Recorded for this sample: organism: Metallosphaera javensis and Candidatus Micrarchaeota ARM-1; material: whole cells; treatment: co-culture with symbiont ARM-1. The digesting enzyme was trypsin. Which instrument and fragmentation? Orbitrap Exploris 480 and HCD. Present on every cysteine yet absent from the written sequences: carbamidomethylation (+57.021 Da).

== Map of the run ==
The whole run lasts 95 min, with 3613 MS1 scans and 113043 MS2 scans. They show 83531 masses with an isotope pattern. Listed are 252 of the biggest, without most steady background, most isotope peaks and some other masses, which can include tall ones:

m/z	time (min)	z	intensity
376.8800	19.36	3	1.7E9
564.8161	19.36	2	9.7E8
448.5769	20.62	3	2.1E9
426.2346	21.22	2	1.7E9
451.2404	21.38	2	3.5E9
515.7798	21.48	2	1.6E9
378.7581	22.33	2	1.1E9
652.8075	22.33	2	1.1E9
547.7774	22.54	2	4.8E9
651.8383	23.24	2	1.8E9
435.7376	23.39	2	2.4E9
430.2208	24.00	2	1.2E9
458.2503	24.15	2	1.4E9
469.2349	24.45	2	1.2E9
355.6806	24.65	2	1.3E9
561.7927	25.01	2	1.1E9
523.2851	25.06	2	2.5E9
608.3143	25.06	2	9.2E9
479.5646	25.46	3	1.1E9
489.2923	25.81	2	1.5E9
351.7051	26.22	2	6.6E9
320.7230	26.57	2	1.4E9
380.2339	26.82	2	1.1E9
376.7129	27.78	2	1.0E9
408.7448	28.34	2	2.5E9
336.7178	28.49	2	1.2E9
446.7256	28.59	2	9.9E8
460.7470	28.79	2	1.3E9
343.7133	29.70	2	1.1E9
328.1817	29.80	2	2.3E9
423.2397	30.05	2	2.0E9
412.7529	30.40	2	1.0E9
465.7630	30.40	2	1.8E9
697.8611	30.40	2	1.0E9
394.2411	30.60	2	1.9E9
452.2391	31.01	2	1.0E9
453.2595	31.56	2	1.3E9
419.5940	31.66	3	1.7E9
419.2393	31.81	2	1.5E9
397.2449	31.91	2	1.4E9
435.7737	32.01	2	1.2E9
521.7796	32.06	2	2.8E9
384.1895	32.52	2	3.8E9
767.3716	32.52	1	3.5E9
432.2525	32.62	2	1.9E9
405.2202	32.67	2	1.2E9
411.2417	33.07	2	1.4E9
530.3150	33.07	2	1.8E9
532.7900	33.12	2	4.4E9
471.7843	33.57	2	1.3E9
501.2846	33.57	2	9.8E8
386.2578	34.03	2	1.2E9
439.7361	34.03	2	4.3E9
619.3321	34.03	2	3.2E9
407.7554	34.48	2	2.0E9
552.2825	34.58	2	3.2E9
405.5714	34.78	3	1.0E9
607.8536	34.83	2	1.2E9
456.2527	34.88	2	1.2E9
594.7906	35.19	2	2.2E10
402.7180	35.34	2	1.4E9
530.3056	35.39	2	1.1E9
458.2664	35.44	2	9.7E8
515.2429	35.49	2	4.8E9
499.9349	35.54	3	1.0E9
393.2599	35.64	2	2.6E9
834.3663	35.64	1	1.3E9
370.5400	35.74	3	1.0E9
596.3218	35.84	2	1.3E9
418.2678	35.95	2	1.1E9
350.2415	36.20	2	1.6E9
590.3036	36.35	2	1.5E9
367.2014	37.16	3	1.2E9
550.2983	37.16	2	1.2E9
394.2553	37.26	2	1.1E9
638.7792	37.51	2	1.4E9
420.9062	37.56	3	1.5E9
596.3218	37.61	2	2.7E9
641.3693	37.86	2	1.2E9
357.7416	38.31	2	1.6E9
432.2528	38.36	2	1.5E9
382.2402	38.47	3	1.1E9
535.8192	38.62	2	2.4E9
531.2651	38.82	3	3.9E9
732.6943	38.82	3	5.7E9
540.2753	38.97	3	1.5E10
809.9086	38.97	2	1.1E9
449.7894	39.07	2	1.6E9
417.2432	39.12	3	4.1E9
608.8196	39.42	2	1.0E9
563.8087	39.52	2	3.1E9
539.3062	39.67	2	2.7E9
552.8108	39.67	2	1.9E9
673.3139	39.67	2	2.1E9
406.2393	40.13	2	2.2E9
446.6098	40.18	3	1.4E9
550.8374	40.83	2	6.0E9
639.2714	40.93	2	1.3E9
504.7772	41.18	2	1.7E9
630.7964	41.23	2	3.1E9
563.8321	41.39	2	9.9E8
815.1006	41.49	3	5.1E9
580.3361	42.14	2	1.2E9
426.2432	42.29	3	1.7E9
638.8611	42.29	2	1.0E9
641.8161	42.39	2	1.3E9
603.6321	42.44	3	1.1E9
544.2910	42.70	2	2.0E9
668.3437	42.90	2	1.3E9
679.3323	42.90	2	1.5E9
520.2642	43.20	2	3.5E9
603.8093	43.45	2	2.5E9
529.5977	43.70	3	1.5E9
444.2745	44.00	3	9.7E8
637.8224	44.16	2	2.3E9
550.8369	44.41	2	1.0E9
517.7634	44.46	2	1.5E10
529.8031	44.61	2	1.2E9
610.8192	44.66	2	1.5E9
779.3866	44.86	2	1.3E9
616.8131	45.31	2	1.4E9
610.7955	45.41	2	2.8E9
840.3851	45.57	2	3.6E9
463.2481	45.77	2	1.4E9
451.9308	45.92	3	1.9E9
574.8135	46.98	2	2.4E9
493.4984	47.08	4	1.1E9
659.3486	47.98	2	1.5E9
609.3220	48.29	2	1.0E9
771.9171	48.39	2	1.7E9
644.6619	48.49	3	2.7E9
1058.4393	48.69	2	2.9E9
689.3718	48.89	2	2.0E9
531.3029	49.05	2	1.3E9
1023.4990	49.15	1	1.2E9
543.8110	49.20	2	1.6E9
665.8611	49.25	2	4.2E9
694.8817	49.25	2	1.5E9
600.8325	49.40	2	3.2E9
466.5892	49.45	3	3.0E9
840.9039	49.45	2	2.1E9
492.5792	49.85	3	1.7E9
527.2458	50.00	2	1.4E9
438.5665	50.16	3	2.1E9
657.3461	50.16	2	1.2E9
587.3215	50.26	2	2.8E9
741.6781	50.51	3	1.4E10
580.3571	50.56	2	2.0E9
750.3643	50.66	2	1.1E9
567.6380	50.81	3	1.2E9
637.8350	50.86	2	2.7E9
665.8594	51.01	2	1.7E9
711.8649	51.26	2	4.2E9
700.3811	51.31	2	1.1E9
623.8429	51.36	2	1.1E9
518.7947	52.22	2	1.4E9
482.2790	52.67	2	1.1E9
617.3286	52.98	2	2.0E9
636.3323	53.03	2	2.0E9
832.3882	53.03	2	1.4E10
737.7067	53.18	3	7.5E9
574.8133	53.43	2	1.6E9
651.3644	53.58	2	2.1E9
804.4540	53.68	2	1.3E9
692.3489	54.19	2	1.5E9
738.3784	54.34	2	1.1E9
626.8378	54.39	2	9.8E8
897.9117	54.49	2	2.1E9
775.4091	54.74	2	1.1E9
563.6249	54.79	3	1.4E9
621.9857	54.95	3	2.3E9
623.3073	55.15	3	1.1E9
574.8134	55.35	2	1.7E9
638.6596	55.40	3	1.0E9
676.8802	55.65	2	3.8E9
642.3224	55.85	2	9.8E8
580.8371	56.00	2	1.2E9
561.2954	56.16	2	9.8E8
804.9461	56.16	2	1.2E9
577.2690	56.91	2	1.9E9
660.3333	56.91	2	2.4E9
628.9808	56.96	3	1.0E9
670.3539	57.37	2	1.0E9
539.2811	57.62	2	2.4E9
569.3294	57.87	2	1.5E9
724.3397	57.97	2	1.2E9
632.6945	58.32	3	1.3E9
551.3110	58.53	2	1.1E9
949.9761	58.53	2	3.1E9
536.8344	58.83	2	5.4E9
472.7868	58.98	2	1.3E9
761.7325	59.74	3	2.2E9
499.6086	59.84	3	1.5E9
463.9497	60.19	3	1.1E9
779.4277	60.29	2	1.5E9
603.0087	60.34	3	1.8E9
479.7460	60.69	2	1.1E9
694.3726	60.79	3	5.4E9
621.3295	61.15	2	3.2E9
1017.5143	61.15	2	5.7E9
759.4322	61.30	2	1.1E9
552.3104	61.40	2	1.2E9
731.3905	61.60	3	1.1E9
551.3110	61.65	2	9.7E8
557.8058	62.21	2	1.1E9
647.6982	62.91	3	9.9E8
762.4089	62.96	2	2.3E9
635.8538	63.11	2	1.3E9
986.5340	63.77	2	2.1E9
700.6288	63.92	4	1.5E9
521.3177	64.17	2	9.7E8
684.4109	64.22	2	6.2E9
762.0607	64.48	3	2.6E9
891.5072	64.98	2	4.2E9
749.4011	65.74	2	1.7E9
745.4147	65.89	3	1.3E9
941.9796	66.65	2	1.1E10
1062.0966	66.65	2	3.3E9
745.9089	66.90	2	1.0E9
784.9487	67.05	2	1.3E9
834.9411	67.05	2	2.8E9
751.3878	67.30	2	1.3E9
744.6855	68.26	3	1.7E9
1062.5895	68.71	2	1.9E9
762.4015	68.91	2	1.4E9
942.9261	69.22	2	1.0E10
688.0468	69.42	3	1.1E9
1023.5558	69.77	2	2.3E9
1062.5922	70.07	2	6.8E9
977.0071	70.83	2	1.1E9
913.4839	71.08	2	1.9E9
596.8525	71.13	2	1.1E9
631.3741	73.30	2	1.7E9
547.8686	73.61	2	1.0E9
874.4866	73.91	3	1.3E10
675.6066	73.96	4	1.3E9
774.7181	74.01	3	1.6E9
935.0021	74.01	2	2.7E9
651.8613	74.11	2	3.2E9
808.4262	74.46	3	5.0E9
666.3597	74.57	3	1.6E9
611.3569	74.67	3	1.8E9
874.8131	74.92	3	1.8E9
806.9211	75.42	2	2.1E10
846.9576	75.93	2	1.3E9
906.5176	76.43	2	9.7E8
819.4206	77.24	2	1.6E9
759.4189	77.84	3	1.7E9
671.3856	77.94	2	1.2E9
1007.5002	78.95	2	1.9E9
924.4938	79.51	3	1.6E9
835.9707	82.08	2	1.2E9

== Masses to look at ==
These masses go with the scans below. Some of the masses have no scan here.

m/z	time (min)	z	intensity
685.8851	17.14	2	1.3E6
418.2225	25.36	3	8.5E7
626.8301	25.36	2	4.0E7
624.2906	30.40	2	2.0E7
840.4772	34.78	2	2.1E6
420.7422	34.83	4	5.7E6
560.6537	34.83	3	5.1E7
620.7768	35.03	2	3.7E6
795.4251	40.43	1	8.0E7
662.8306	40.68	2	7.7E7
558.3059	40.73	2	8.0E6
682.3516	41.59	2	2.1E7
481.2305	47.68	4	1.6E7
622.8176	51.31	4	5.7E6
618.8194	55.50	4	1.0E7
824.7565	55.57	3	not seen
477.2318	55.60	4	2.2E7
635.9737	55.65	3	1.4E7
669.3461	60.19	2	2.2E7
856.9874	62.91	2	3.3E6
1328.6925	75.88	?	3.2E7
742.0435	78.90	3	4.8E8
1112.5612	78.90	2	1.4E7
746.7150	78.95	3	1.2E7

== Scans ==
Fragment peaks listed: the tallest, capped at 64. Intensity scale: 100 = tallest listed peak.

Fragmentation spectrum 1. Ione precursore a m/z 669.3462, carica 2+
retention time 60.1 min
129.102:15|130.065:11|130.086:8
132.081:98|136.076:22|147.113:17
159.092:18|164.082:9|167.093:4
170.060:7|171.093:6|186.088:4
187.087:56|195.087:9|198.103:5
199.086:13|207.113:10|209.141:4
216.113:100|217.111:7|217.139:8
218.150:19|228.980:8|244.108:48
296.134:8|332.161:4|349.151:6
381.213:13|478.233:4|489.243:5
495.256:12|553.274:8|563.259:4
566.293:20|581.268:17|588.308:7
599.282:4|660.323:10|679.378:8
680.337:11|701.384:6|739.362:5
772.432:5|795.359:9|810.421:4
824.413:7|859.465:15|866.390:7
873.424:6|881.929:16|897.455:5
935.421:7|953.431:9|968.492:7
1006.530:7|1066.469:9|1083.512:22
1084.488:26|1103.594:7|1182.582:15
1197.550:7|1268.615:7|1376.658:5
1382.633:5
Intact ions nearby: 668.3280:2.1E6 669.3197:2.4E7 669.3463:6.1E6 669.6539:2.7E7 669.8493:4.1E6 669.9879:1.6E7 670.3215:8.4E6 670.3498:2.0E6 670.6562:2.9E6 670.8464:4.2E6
ID: SFPFSAIVGQER - 0.90
Matched peaks: y4 (489.243), y5 (588.308), y6 (701.384), y7 (772.432), y8 (859.465), y9 (1006.530), y10 (1103.594), b3 (332.161), y9-NH3++ (495.256), a2 (207.113)

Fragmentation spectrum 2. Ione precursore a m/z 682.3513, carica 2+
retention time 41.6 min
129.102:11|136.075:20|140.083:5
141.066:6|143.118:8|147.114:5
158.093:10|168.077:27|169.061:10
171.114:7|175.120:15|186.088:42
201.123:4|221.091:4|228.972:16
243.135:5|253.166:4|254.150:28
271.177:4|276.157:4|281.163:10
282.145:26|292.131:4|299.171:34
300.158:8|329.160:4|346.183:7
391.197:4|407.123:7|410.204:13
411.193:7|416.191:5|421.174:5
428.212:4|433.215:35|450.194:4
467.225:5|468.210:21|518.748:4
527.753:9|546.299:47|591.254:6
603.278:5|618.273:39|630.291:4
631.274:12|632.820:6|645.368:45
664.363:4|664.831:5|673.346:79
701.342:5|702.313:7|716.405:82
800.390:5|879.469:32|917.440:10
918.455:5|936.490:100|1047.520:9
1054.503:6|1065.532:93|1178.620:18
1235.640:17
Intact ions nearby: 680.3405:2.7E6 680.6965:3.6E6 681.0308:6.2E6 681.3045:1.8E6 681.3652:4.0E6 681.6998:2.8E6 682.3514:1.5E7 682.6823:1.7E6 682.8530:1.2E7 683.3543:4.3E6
ID: QGIEGYAVISGNR - 0.99
Matched peaks: y1 (175.120), y3 (346.183), y4 (433.215), y5 (546.299), y6 (645.368), y7 (716.405), y8 (879.469), y9 (936.490), y10 (1065.532), y11 (1178.620), y12 (1235.640), b2 (186.088), b3 (299.171), b4 (428.212), y3-NH3 (329.160), y4-NH3 (416.191), y10-H2O (1047.520), b2-H2O (168.077), b2-NH3 (169.061), b3-H2O (281.163), b3-NH3 (282.145), b4-H2O (410.204), b5-H2O (467.225), b5-NH3 (468.210), b6-H2O (630.291), b6-NH3 (631.274), b7-NH3 (702.313), b8-H2O (800.390), a2 (158.093), a3 (271.177), precursor-H2O++ (673.346), int. GI-CO (143.118), int. GI (171.114), int. IS (201.123), int. GY (221.091), int. IE (243.135), int. GYA (292.131), int. GIE (300.158), int. GYAV (391.197), int. EGYA (421.174), Y immonium (136.075)

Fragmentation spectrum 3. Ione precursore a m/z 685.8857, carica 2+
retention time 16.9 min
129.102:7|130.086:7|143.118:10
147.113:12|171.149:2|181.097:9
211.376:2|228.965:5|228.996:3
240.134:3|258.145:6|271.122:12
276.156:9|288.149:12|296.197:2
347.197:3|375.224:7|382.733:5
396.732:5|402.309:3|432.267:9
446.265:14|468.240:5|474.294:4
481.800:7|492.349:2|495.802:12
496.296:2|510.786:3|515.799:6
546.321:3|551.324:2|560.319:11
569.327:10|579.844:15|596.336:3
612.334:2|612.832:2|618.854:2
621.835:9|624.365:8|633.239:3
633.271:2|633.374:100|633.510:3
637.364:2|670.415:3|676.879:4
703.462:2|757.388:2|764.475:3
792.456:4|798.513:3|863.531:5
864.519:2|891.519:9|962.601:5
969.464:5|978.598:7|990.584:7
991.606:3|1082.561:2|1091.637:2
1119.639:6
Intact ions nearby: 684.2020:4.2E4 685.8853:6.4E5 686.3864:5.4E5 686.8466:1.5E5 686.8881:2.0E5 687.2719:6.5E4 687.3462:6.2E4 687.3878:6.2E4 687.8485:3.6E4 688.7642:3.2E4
ID: none found

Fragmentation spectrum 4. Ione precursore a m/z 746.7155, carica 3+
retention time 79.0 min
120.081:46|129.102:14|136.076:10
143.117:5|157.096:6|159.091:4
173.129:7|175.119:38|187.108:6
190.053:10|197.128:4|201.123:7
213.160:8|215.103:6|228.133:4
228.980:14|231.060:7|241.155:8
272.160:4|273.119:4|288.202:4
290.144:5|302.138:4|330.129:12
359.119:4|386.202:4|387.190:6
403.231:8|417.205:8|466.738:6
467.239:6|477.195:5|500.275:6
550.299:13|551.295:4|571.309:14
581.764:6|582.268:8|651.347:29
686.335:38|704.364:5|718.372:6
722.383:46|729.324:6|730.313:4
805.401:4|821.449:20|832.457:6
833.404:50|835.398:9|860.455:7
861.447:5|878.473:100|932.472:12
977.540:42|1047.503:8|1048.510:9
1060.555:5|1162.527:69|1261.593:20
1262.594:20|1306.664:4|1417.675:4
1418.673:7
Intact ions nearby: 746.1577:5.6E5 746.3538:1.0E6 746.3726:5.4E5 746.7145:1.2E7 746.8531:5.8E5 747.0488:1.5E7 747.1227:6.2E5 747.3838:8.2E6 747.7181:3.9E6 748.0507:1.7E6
ID: K[Methyl]EDLADFVDDVVGVATFLDR - 0.40; KE[Methyl]DLADFVDDVVGVATFLDR - 0.40; KED[Methyl]LADFVDDVVGVATFLDR - 0.10
Same sequence; the site is what is uncertain.
Matched peaks (top candidate): y1 (175.119), y2 (290.144), y3 (403.231), y4 (550.299), y5 (651.347), y6 (722.383), y7 (821.449), y8 (878.473), y9 (977.540), y12 (1306.664), y19++ (1048.510), b2 (272.160), b3 (387.190), b4 (500.275), b5 (571.309), b6 (686.335), b7 (833.404), b7++ (417.205), b8 (932.472), b8++ (466.738), b9 (1047.503), b10 (1162.527), b10++ (581.764), b11 (1261.593), b13 (1417.675), y2-NH3 (273.119), y3-NH3 (386.202), y8-H2O (860.455), y8-NH3 (861.447), int. VG-CO (129.102), int. VG (157.096), int. VD-CO (187.108), int. VD (215.103), int. GVA (228.133), int. DD (231.060), int. VDD (330.129), int. DFVD (477.195), F immonium (120.081), b8++ isotope (467.239), b10++ isotope (582.268), b11 isotope (1262.594), b13 isotope (1418.673)

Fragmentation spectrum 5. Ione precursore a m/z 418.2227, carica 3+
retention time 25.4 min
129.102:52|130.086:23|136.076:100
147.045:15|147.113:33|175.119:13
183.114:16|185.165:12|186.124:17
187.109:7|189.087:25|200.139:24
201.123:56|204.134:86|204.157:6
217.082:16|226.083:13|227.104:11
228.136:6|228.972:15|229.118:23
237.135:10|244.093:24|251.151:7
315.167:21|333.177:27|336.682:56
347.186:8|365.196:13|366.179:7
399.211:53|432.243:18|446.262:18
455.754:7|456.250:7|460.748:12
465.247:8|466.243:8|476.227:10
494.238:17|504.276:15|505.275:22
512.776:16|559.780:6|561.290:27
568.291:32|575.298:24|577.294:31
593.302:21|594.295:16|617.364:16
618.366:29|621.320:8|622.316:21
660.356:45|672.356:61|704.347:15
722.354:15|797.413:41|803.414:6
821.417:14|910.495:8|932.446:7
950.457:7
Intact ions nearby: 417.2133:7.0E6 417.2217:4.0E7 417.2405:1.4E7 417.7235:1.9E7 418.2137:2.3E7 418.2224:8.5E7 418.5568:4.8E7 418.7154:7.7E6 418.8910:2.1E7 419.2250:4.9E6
ID: VENLHVEVEGK - 0.99
Matched peaks: y1 (147.113), y2 (204.134), y3 (333.177), y4 (432.243), y5 (561.290), y6 (660.356), y7 (797.413), y7++ (399.211), y8 (910.495), y8++ (455.754), y9++ (512.776), y10++ (577.294), b2 (229.118), b4 (456.250), b5 (593.302), b7 (821.417), b8++ (460.748), y1-H2O (129.102), y1-NH3 (130.086), y2-H2O (186.124), y2-NH3 (187.109), y10-H2O++ (568.291), b5-H2O (575.298), b7-H2O (803.414), a2 (201.123), a3 (315.167), int. NL-CO (200.139), int. EN-H2O (226.083), int. NL (228.136), int. HV (237.135), int. EN (244.093), int. LH (251.151), int. NLH (365.196), int. HVE (366.179), int. HVEV (465.247), int. ENLH (494.238)

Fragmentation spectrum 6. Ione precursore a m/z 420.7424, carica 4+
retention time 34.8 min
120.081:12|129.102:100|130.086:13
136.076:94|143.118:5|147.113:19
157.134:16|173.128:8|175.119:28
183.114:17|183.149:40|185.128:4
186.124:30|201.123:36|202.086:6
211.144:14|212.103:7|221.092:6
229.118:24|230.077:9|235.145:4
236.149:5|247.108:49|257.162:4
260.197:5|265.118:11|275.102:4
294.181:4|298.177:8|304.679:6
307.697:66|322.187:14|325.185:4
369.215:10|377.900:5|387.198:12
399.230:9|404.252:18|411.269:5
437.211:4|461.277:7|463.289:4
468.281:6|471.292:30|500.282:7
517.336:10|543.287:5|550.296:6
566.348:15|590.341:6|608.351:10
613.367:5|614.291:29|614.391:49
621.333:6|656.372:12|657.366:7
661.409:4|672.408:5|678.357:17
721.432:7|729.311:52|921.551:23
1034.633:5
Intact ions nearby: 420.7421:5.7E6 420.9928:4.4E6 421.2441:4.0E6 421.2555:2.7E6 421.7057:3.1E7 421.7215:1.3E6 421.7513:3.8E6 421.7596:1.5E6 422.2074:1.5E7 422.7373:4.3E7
ID: EYAGKPISLIHPNLK - 0.99
Matched peaks: y1 (147.113), y2 (260.197), y4 (471.292), y4++ (236.149), y5 (608.351), y5++ (304.679), y6 (721.432), y8 (921.551), y8++ (461.277), y9 (1034.633), y10++ (566.348), y10+++ (377.900), y13+++ (463.289), y1-H2O (129.102), y1-NH3 (130.086), b2-H2O (275.102), a2 (265.118), int. AGK (257.162), int. PIS (298.177), int. PNL (325.185), Y immonium (136.076)

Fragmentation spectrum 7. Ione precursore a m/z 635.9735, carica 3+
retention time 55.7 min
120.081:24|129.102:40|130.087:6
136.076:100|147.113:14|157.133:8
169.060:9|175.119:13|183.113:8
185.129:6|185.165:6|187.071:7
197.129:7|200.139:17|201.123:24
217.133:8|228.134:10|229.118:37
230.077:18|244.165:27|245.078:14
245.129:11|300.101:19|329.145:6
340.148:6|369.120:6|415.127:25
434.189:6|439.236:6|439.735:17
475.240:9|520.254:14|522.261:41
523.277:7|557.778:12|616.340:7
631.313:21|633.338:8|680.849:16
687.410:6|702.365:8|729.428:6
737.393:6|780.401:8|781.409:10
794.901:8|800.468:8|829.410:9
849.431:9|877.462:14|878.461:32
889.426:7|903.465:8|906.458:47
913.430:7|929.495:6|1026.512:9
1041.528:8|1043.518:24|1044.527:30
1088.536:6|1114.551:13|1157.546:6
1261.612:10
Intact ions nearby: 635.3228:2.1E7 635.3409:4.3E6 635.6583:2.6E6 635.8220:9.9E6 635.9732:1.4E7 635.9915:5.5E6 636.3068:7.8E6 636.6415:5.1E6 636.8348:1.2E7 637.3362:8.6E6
ID: EGMDLVFAHGFNIHYR - 0.99
Matched peaks: y1 (175.119), y3 (475.240), y5 (702.365), y6 (849.431), y7 (906.458), y8 (1043.518), y8++ (522.261), y9 (1114.551), y9++ (557.778), y10 (1261.612), y10++ (631.313), y11++ (680.849), y12++ (737.393), y13++ (794.901), b2 (187.071), y7-NH3 (889.426), b2-H2O (169.060), b3-H2O (300.101), b4-H2O (415.127), int. NI-CO (200.139), int. DL-CO (201.123), int. NI (228.134), int. DL (229.118), F immonium (120.081), Y immonium (136.076), y8 isotope (1044.527)

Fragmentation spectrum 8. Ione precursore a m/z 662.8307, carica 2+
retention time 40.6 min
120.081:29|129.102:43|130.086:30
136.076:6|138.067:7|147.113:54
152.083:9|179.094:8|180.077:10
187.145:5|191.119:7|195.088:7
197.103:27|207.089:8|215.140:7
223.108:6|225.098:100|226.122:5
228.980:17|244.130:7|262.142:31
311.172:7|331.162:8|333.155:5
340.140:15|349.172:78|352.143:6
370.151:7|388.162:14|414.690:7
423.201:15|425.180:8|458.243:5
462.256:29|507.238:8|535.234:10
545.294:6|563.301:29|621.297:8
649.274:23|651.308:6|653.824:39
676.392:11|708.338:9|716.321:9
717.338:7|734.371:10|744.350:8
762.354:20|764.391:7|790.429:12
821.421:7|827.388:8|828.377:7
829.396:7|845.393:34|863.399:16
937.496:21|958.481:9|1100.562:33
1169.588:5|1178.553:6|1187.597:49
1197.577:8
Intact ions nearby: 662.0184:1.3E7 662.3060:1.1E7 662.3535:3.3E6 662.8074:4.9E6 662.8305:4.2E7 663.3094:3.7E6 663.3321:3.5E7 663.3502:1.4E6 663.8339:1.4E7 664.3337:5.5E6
ID: HSYFNLTISDK - 0.99
Matched peaks: y1 (147.113), y2 (262.142), y3 (349.172), y4 (462.256), y5 (563.301), y6 (676.392), y7 (790.429), y8 (937.496), y9 (1100.562), y10 (1187.597), b2 (225.098), b3 (388.162), b4 (535.234), b5 (649.274), b6 (762.354), b7 (863.399), b10 (1178.553), y1-H2O (129.102), y1-NH3 (130.086), y2-H2O (244.130), y3-H2O (331.162), y5-H2O (545.294), y10-H2O (1169.588), b2-H2O (207.089), b3-H2O (370.151), b6-H2O (744.350), b7-H2O (845.393), b7-H2O++ (423.201), b8-H2O (958.481), a2 (197.103), a4 (507.238), precursor-H2O++ (653.824), int. LT-CO (187.145), int. LT (215.140), int. YFN (425.180), F immonium (120.081), Y immonium (136.076)

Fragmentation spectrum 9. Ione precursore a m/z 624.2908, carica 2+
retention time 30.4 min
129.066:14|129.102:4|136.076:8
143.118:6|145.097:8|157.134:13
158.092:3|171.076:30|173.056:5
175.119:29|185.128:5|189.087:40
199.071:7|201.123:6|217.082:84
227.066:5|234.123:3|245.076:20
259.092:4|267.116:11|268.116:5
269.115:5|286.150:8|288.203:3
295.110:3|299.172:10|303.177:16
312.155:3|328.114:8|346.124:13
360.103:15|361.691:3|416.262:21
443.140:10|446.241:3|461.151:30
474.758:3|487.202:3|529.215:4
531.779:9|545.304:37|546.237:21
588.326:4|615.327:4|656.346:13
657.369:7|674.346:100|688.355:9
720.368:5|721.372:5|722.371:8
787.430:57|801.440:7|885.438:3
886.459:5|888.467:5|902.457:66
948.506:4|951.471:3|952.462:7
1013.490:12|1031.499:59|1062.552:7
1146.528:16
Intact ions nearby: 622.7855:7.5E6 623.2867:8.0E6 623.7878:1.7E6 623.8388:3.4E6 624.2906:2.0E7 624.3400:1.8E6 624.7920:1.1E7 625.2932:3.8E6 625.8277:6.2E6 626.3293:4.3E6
ID: TDEDIEEIQR - 0.99
Matched peaks: y1 (175.119), y2 (303.177), y3 (416.262), y4 (545.304), y5 (674.346), y6 (787.430), y7 (902.457), y8 (1031.499), y9 (1146.528), b2 (217.082), b3 (346.124), b4 (461.151), y1-NH3 (158.092), y2-NH3 (286.150), y7-NH3 (885.438), y8-H2O (1013.490), b2-H2O (199.071), b3-H2O (328.114), b4-H2O (443.140), a2 (189.087), int. DE-H2O (227.066), int. DE (245.076), int. EE (259.092), int. DED (360.103), int. EDIE (487.202)

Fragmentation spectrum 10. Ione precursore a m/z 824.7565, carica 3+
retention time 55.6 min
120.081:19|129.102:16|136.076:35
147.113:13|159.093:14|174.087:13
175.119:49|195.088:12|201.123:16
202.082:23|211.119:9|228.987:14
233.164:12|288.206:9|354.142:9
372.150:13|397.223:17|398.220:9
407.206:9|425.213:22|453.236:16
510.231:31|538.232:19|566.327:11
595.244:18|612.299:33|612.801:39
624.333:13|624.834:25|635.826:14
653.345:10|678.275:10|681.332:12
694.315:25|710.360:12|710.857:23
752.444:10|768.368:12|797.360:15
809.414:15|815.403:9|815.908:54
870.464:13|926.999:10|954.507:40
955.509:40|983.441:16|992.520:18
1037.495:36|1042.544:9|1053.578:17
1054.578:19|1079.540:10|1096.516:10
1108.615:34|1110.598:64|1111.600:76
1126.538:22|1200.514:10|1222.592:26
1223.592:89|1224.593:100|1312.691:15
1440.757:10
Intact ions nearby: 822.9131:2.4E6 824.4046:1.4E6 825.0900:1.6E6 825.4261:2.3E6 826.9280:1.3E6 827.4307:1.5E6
ID: NSSTVMIADIQGFPTDKLHEIR - 0.90
Matched peaks: y1 (175.119), y2 (288.206), y9 (1108.615), y11 (1312.691), y12 (1440.757), y15++ (870.464), y16++ (926.999), y17++ (992.520), b2 (202.082), b4-H2O (372.150), a2 (174.087), F immonium (120.081)

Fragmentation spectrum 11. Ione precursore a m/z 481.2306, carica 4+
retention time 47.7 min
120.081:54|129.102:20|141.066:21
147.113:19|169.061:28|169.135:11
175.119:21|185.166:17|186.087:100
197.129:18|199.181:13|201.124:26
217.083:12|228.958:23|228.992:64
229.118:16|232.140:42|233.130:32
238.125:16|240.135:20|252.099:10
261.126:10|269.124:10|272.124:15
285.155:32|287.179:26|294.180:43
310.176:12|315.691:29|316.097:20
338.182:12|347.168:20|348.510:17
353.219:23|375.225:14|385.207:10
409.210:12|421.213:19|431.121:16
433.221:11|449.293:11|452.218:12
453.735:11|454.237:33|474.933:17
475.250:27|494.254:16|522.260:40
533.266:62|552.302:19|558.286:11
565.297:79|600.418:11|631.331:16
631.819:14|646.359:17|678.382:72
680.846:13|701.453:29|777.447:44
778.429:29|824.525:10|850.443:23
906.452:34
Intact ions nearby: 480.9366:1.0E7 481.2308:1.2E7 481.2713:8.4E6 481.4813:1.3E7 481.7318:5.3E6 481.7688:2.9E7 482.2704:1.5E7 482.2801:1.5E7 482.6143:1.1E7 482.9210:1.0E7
Relative to scan 7, this peptide measures about 15.99 Da heavier. The peaks in common include scan 7's y1, y3, y7, y8++ and y11++.
ID: EGM[Oxidation]DLVFAHGFNIHYR - 0.90
Matched peaks: y1 (175.119), y2 (338.182), y3 (475.250), y3++ (238.125), y7 (906.452), y7++ (453.735), y8++ (522.260), y8+++ (348.510), y10+++ (421.213), y11++ (680.846), y11+++ (454.237), b2-H2O (169.061), b3-H2O (316.097), b4-H2O (431.121), F immonium (120.081)

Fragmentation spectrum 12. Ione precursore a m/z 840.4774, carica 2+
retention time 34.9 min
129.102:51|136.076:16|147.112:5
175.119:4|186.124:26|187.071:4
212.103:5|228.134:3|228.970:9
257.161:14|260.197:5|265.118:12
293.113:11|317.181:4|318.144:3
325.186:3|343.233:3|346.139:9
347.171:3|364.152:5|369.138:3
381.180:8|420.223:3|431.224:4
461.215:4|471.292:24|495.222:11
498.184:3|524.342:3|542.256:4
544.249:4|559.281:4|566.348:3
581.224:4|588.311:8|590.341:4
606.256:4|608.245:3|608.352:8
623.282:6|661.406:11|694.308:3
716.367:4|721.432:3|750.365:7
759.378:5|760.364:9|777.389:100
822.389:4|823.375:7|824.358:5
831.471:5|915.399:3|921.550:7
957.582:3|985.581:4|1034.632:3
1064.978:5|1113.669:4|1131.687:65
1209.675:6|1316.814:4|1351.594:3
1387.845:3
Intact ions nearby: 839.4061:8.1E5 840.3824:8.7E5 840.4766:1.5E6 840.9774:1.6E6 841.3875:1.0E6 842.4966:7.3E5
The same neutral mass as scan 6, in a different charge state and at about the same time. Shared peaks include scan 6's y1, y2, y4, y5, y6, y8, y9 and y10++.
ID: EYAGKPISLIHPNLK - 0.99
Matched peaks: y1 (147.112), y2 (260.197), y4 (471.292), y5 (608.352), y6 (721.432), y8 (921.550), y9 (1034.632), y10 (1131.687), y10++ (566.348), y12 (1316.814), y13 (1387.845), b2 (293.113), b3 (364.152), b11 (1209.675), y1-H2O (129.102), y10-H2O (1113.669), b3-H2O (346.139), a2 (265.118), precursor-H2O++ (831.471), int. AGK (257.161), int. PNL (325.186), int. YAGK (420.223), int. PISLI (524.342), int. PISLIH (661.406), Y immonium (136.076)

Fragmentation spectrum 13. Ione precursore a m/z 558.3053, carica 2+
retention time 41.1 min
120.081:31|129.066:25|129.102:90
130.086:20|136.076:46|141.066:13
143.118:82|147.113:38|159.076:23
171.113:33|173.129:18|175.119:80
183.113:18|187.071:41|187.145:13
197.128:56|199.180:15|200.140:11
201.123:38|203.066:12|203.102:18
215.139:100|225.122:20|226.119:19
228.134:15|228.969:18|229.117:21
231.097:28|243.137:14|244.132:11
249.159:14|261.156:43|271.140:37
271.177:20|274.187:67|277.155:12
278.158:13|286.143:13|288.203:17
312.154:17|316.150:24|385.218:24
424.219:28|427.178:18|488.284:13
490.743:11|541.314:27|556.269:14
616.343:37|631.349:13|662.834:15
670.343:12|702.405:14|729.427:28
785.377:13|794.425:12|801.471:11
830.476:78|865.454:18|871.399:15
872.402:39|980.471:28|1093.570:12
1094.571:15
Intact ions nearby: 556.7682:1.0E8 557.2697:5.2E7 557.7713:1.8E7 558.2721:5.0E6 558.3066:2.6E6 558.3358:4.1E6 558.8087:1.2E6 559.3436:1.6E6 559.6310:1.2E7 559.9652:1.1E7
ID: DAVTIQAEIR - 0.99
Matched peaks: y1 (175.119), y2 (288.203), y4 (488.284), y5 (616.343), y6 (729.427), y7 (830.476), b2 (187.071), b3 (286.143), y2-NH3 (271.177), a2 (159.076)

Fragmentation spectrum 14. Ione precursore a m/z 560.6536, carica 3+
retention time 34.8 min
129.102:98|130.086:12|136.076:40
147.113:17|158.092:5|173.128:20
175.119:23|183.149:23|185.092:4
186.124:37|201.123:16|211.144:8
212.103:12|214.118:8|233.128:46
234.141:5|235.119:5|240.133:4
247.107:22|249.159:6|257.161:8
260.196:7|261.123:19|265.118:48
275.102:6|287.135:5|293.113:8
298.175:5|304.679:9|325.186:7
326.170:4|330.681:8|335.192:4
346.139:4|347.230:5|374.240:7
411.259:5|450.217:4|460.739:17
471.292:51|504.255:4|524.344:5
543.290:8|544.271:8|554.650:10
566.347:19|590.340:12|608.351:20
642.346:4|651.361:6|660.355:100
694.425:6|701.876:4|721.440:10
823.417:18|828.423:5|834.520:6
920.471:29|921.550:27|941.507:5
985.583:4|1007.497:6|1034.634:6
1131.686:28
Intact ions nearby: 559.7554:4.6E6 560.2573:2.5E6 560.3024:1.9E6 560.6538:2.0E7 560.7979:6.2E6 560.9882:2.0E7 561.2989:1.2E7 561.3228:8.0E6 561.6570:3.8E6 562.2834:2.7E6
Same neutral mass as scan 12, in a different charge state and at about the same time. Shared peaks include that scan's y2, y4, y5, y6, y8, y9, y10 and y10++.
ID: EYAGKPISLIHPNLK - 0.99
Matched peaks: y1 (147.113), y2 (260.196), y3 (374.240), y4 (471.292), y5 (608.351), y5++ (304.679), y6 (721.440), y7 (834.520), y8 (921.550), y9 (1034.634), y10 (1131.686), y10++ (566.347), y13++ (694.425), b2 (293.113), y1-H2O (129.102), y1-NH3 (130.086), b2-H2O (275.102), b3-H2O (346.139), b8-H2O (828.423), b9-H2O (941.507), b13-H2O++ (701.876), a2 (265.118), precursor-H2O+++ (554.650), int. AGK (257.161), int. PIS (298.175), int. PNL (325.186), int. PISL (411.259), int. PISLI (524.344), Y immonium (136.076)

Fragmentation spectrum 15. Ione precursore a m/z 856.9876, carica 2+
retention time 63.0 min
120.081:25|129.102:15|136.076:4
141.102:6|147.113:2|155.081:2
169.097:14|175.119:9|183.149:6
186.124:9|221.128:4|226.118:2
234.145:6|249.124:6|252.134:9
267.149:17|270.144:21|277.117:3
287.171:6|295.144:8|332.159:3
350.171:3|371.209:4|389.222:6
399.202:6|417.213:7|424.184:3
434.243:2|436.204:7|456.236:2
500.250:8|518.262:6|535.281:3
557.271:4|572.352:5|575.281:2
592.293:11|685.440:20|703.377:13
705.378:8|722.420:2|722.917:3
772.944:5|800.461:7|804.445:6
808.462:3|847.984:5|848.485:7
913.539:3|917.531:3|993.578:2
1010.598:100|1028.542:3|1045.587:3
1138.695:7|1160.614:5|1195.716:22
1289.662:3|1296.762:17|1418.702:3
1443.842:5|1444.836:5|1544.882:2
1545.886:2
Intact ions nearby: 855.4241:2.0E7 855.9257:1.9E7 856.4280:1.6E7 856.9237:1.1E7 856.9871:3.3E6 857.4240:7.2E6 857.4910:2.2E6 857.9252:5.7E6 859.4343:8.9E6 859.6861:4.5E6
ID: PATFTGKPIDLGGLAVR - 0.99
Matched peaks: y1 (175.119), y6 (572.352), y7 (685.440), y8 (800.461), y9 (913.539), y10 (1010.598), y11 (1138.695), y12 (1195.716), y13 (1296.762), y14 (1443.842), y14++ (722.420), y15 (1544.882), y15++ (772.944), y16++ (808.462), b2 (169.097), b3 (270.144), b4 (417.213), b5 (518.262), b6 (575.281), b7 (703.377), b10 (1028.542), y10-NH3 (993.578), b3-H2O (252.134), b4-H2O (399.202), b5-H2O (500.250), b6-H2O (557.271), a2 (141.102), precursor-H2O++ (847.984), int. GK (186.124), int. TF-CO (221.128), int. TF (249.124), int. TGK (287.171), int. TFT-H2O (332.159), int. TFT (350.171), int. FTGK (434.243), F immonium (120.081), y14++ isotope (722.917), precursor-H2O++ isotope (848.485), y14 isotope (1444.836), y15 isotope (1545.886)

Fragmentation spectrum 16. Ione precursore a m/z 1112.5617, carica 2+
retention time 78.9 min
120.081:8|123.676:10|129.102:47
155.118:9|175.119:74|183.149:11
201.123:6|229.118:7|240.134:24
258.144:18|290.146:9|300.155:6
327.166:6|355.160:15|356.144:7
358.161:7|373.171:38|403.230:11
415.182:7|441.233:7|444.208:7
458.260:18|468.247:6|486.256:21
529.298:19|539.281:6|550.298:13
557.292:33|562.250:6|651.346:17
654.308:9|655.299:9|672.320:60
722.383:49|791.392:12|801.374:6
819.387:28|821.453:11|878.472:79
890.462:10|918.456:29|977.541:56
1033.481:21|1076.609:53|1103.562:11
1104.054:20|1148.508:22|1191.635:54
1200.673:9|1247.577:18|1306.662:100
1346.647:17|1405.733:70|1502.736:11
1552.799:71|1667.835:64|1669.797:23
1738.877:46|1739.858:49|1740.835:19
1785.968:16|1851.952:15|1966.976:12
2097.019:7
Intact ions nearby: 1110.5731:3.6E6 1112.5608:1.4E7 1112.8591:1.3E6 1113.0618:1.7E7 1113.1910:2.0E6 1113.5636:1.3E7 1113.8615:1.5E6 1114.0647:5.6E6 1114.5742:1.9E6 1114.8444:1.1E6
ID: KEDLADFVDDVVGVATFLDR - 0.99
Matched peaks: y1 (175.119), y2 (290.146), y3 (403.230), y4 (550.298), y5 (651.346), y6 (722.383), y7 (821.453), y8 (878.472), y9 (977.541), y10 (1076.609), y11 (1191.635), y12 (1306.662), y13 (1405.733), y14 (1552.799), y15 (1667.835), y16 (1738.877), y17 (1851.952), y18 (1966.976), b2 (258.144), b3 (373.171), b4 (486.256), b5 (557.292), b6 (672.320), b7 (819.387), b8 (918.456), b9 (1033.481), b10 (1148.508), b11 (1247.577), b12 (1346.647), b14 (1502.736), b2-H2O (240.134), b3-H2O (355.160), b3-NH3 (356.144), b4-H2O (468.247), b5-H2O (539.281), b6-H2O (654.308), b6-NH3 (655.299), b7-H2O (801.374), a4 (458.260), a5 (529.298), a7 (791.392), a8 (890.462), precursor-H2O++ (1103.562), precursor-NH3++ (1104.054), int. DL-CO (201.123), int. DL (229.118), int. DLA (300.155), int. EDL (358.161), int. DLAD (415.182), F immonium (120.081)

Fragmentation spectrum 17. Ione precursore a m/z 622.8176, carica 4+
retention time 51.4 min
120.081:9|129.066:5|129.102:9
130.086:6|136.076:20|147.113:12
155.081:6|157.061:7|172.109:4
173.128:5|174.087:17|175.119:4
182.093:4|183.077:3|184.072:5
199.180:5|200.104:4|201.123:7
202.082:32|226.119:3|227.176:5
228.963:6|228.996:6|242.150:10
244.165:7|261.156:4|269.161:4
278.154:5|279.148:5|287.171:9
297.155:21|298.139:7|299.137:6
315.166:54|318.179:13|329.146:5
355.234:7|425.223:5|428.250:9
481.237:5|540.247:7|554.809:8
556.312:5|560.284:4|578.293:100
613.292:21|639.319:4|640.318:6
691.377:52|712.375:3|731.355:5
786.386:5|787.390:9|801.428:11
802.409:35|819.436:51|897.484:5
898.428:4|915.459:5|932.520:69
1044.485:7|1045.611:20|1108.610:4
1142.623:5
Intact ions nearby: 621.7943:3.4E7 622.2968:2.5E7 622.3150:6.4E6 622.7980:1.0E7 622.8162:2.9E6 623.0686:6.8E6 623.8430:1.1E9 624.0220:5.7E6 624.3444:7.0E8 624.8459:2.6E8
Relative to scan 10, the neutral mass is about 15.99 Da heavier. Recurring here: scan 10's b2, y1 and y9.
ID: NSSTVM[Oxidation]IADIQGFPTDKLHEIR - 0.60
Matched peaks: y1 (175.119), y9 (1108.610), y9++ (554.809), b2 (202.082), y12-NH3++ (712.375), b2-H2O (184.072), a2 (174.087), F immonium (120.081)

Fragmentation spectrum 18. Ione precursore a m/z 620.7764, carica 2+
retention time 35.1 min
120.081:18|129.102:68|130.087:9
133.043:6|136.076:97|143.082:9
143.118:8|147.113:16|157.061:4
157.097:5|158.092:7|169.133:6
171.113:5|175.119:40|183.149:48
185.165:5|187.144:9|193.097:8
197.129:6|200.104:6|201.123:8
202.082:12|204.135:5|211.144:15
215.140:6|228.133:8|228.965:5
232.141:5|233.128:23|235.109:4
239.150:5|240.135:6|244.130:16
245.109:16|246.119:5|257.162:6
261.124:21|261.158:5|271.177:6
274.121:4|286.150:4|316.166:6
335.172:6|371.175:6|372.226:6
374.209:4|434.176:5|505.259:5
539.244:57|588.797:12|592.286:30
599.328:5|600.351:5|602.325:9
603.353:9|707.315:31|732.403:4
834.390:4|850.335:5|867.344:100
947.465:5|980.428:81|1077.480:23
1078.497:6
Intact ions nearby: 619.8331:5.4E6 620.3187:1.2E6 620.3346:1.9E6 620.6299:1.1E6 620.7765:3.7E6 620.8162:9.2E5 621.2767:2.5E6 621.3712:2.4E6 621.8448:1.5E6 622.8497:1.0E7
ID: YPLCDSCLGR - 0.99
Matched peaks: y1 (175.119), y2 (232.141), y4 (505.259), y5 (592.286), y6 (707.315), y7 (867.344), y7++ (434.176), y8 (980.428), y9 (1077.480), y9++ (539.244), b2 (261.124), b3 (374.209), y1-NH3 (158.092), a2 (233.128), int. LG-CO (143.118), int. LG (171.113), int. PL-CO (183.149), int. PL (211.144), int. LC (274.121), int. PLC (371.175), C(cam) immonium (133.043), Y immonium (136.076)

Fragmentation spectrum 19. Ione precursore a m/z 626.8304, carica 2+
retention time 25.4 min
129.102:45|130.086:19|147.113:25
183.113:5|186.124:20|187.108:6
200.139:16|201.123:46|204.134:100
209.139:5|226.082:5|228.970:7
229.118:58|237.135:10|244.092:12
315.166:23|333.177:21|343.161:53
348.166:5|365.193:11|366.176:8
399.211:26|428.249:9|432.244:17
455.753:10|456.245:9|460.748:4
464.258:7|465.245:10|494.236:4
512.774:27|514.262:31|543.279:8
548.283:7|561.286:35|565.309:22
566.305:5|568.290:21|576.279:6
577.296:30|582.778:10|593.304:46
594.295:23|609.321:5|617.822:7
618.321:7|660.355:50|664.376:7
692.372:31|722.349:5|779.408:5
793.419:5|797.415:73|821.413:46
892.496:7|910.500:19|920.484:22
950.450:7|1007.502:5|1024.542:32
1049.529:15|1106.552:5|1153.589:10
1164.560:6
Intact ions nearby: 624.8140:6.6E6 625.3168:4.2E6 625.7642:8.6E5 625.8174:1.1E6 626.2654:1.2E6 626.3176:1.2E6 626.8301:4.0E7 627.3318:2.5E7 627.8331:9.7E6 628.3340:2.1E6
Same neutral mass as scan 5, in a different charge state and at about the same time. Shared peaks include that scan's y5, y6, y7, y7++, y8, y8++, y9++ and y10++.
ID: VENLHVEVEGK - 0.99
Matched peaks: y1 (147.113), y2 (204.134), y3 (333.177), y4 (432.244), y5 (561.286), y6 (660.355), y7 (797.415), y7++ (399.211), y8 (910.500), y8++ (455.753), y9 (1024.542), y9++ (512.774), y10 (1153.589), y10++ (577.296), b2 (229.118), b3 (343.161), b4 (456.245), b5 (593.304), b6 (692.372), b7 (821.413), b8 (920.484), b8++ (460.748), b9 (1049.529), b10 (1106.552), y1-H2O (129.102), y1-NH3 (130.086), y2-H2O (186.124), y2-NH3 (187.108), y5-H2O (543.279), y7-H2O (779.408), y8-H2O (892.496), y10-H2O++ (568.290), b5-NH3 (576.279), a2 (201.123), a3 (315.166), a4 (428.249), a5 (565.309), a6 (664.376), a7 (793.419), precursor-H2O++ (617.822), precursor-NH3++ (618.321), int. HV-CO (209.139), int. EN-H2O (226.082), int. HV (237.135), int. EN (244.092), int. HVE-H2O (348.166), int. NLH (365.193), int. HVE (366.176), int. NLHV (464.258), int. HVEV (465.245), int. ENLH (494.236)

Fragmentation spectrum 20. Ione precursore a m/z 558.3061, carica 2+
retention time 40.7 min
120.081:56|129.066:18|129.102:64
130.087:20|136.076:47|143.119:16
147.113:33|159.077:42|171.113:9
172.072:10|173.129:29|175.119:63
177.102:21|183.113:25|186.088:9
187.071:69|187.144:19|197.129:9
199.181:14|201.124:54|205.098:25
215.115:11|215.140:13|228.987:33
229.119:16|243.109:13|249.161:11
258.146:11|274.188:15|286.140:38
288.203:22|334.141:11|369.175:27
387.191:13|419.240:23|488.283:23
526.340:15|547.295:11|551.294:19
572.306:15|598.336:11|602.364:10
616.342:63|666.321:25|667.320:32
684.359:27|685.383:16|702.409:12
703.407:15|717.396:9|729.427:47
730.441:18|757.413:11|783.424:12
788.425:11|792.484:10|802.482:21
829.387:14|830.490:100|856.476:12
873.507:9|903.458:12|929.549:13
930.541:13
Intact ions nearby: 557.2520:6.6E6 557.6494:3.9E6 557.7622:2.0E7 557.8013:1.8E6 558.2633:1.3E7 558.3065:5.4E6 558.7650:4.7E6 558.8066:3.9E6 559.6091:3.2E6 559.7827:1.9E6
The same precursor as scan 13 and at about the same time. Shared peaks include that scan's b2, b3, y1, y2, y4, y5 and y6.
ID: DAVTIQAEIR - 0.99
Matched peaks: y1 (175.119), y2 (288.203), y4 (488.283), y5 (616.342), y6 (729.427), y8 (929.549), b2 (187.071), b3 (286.140), b4 (387.191), y5-H2O (598.336), b4-H2O (369.175), a2 (159.077), a3 (258.146)
Another precursor seems to contribute: KSIGADISDADINSIR, charge 3, m/z 558.96; its peaks: b6 (572.306), y5 (602.364), y7 (788.425), y8 (903.458)

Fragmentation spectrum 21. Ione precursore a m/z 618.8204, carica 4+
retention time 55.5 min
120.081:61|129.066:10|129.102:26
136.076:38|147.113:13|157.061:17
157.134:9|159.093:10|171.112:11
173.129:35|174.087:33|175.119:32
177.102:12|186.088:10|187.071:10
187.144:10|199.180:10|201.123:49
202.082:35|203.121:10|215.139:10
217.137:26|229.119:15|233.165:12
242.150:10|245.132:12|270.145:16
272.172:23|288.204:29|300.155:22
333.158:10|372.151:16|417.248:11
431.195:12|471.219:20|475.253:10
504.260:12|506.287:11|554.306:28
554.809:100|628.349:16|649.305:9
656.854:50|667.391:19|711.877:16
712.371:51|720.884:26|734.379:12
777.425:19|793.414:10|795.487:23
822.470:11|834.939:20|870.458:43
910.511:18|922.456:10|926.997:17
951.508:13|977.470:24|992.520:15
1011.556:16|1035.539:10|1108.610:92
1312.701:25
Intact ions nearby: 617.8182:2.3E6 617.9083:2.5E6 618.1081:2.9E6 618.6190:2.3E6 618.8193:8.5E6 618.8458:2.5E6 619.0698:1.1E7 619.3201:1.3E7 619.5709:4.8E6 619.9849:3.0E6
Same neutral mass as scan 10, in a different charge state and at about the same time. Recurring here: scan 10's b2, y1, y2, y9, y11, y15++, y16++ and y17++.
ID: NSSTVMIADIQGFPTDKLHEIR - 0.99
Matched peaks: y1 (175.119), y2 (288.204), y3 (417.248), y4 (554.306), y5 (667.391), y6 (795.487), y7 (910.511), y8 (1011.556), y8++ (506.287), y9 (1108.610), y9++ (554.809), y10++ (628.349), y11 (1312.701), y11++ (656.854), y12++ (720.884), y13++ (777.425), y14++ (834.939), y15++ (870.458), y16++ (926.997), y17++ (992.520), b2 (202.082), y12-H2O++ (711.877), y12-NH3++ (712.371), b4-H2O (372.151), b5-H2O (471.219), a2 (174.087), int. TV-CO (173.129), int. QG (186.088), int. AD (187.071), int. TV (201.123), int. MI-CO (217.137), int. DI (229.119), int. IQ (242.150), int. MI (245.132), int. IAD (300.155), int. QGF (333.158), int. MIAD (431.195), F immonium (120.081)

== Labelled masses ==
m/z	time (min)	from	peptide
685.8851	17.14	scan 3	unknown
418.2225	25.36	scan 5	VENLHVEVEGK
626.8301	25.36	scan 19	VENLHVEVEGK
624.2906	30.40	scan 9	TDEDIEEIQR
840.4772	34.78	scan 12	EYAGKPISLIHPNLK
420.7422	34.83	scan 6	EYAGKPISLIHPNLK
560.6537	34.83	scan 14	EYAGKPISLIHPNLK
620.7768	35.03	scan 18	YPLCDSCLGR
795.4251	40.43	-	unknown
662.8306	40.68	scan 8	HSYFNLTISDK
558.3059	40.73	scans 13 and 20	DAVTIQAEIR
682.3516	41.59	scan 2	QGIEGYAVISGNR
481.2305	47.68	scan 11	EGM[Oxidation]DLVFAHGFNIHYR
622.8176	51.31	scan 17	NSSTVM[Oxidation]IADIQGFPTDKLHEIR (uncertain)
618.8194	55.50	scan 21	NSSTVMIADIQGFPTDKLHEIR
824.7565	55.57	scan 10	NSSTVMIADIQGFPTDKLHEIR
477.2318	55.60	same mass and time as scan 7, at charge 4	EGMDLVFAHGFNIHYR
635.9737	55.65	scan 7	EGMDLVFAHGFNIHYR
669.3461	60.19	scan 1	SFPFSAIVGQER
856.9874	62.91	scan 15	PATFTGKPIDLGGLAVR
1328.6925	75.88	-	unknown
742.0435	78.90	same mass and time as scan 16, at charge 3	KEDLADFVDDVVGVATFLDR
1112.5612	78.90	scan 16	KEDLADFVDDVVGVATFLDR
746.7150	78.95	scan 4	K[Methyl]EDLADFVDDVVGVATFLDR (site uncertain)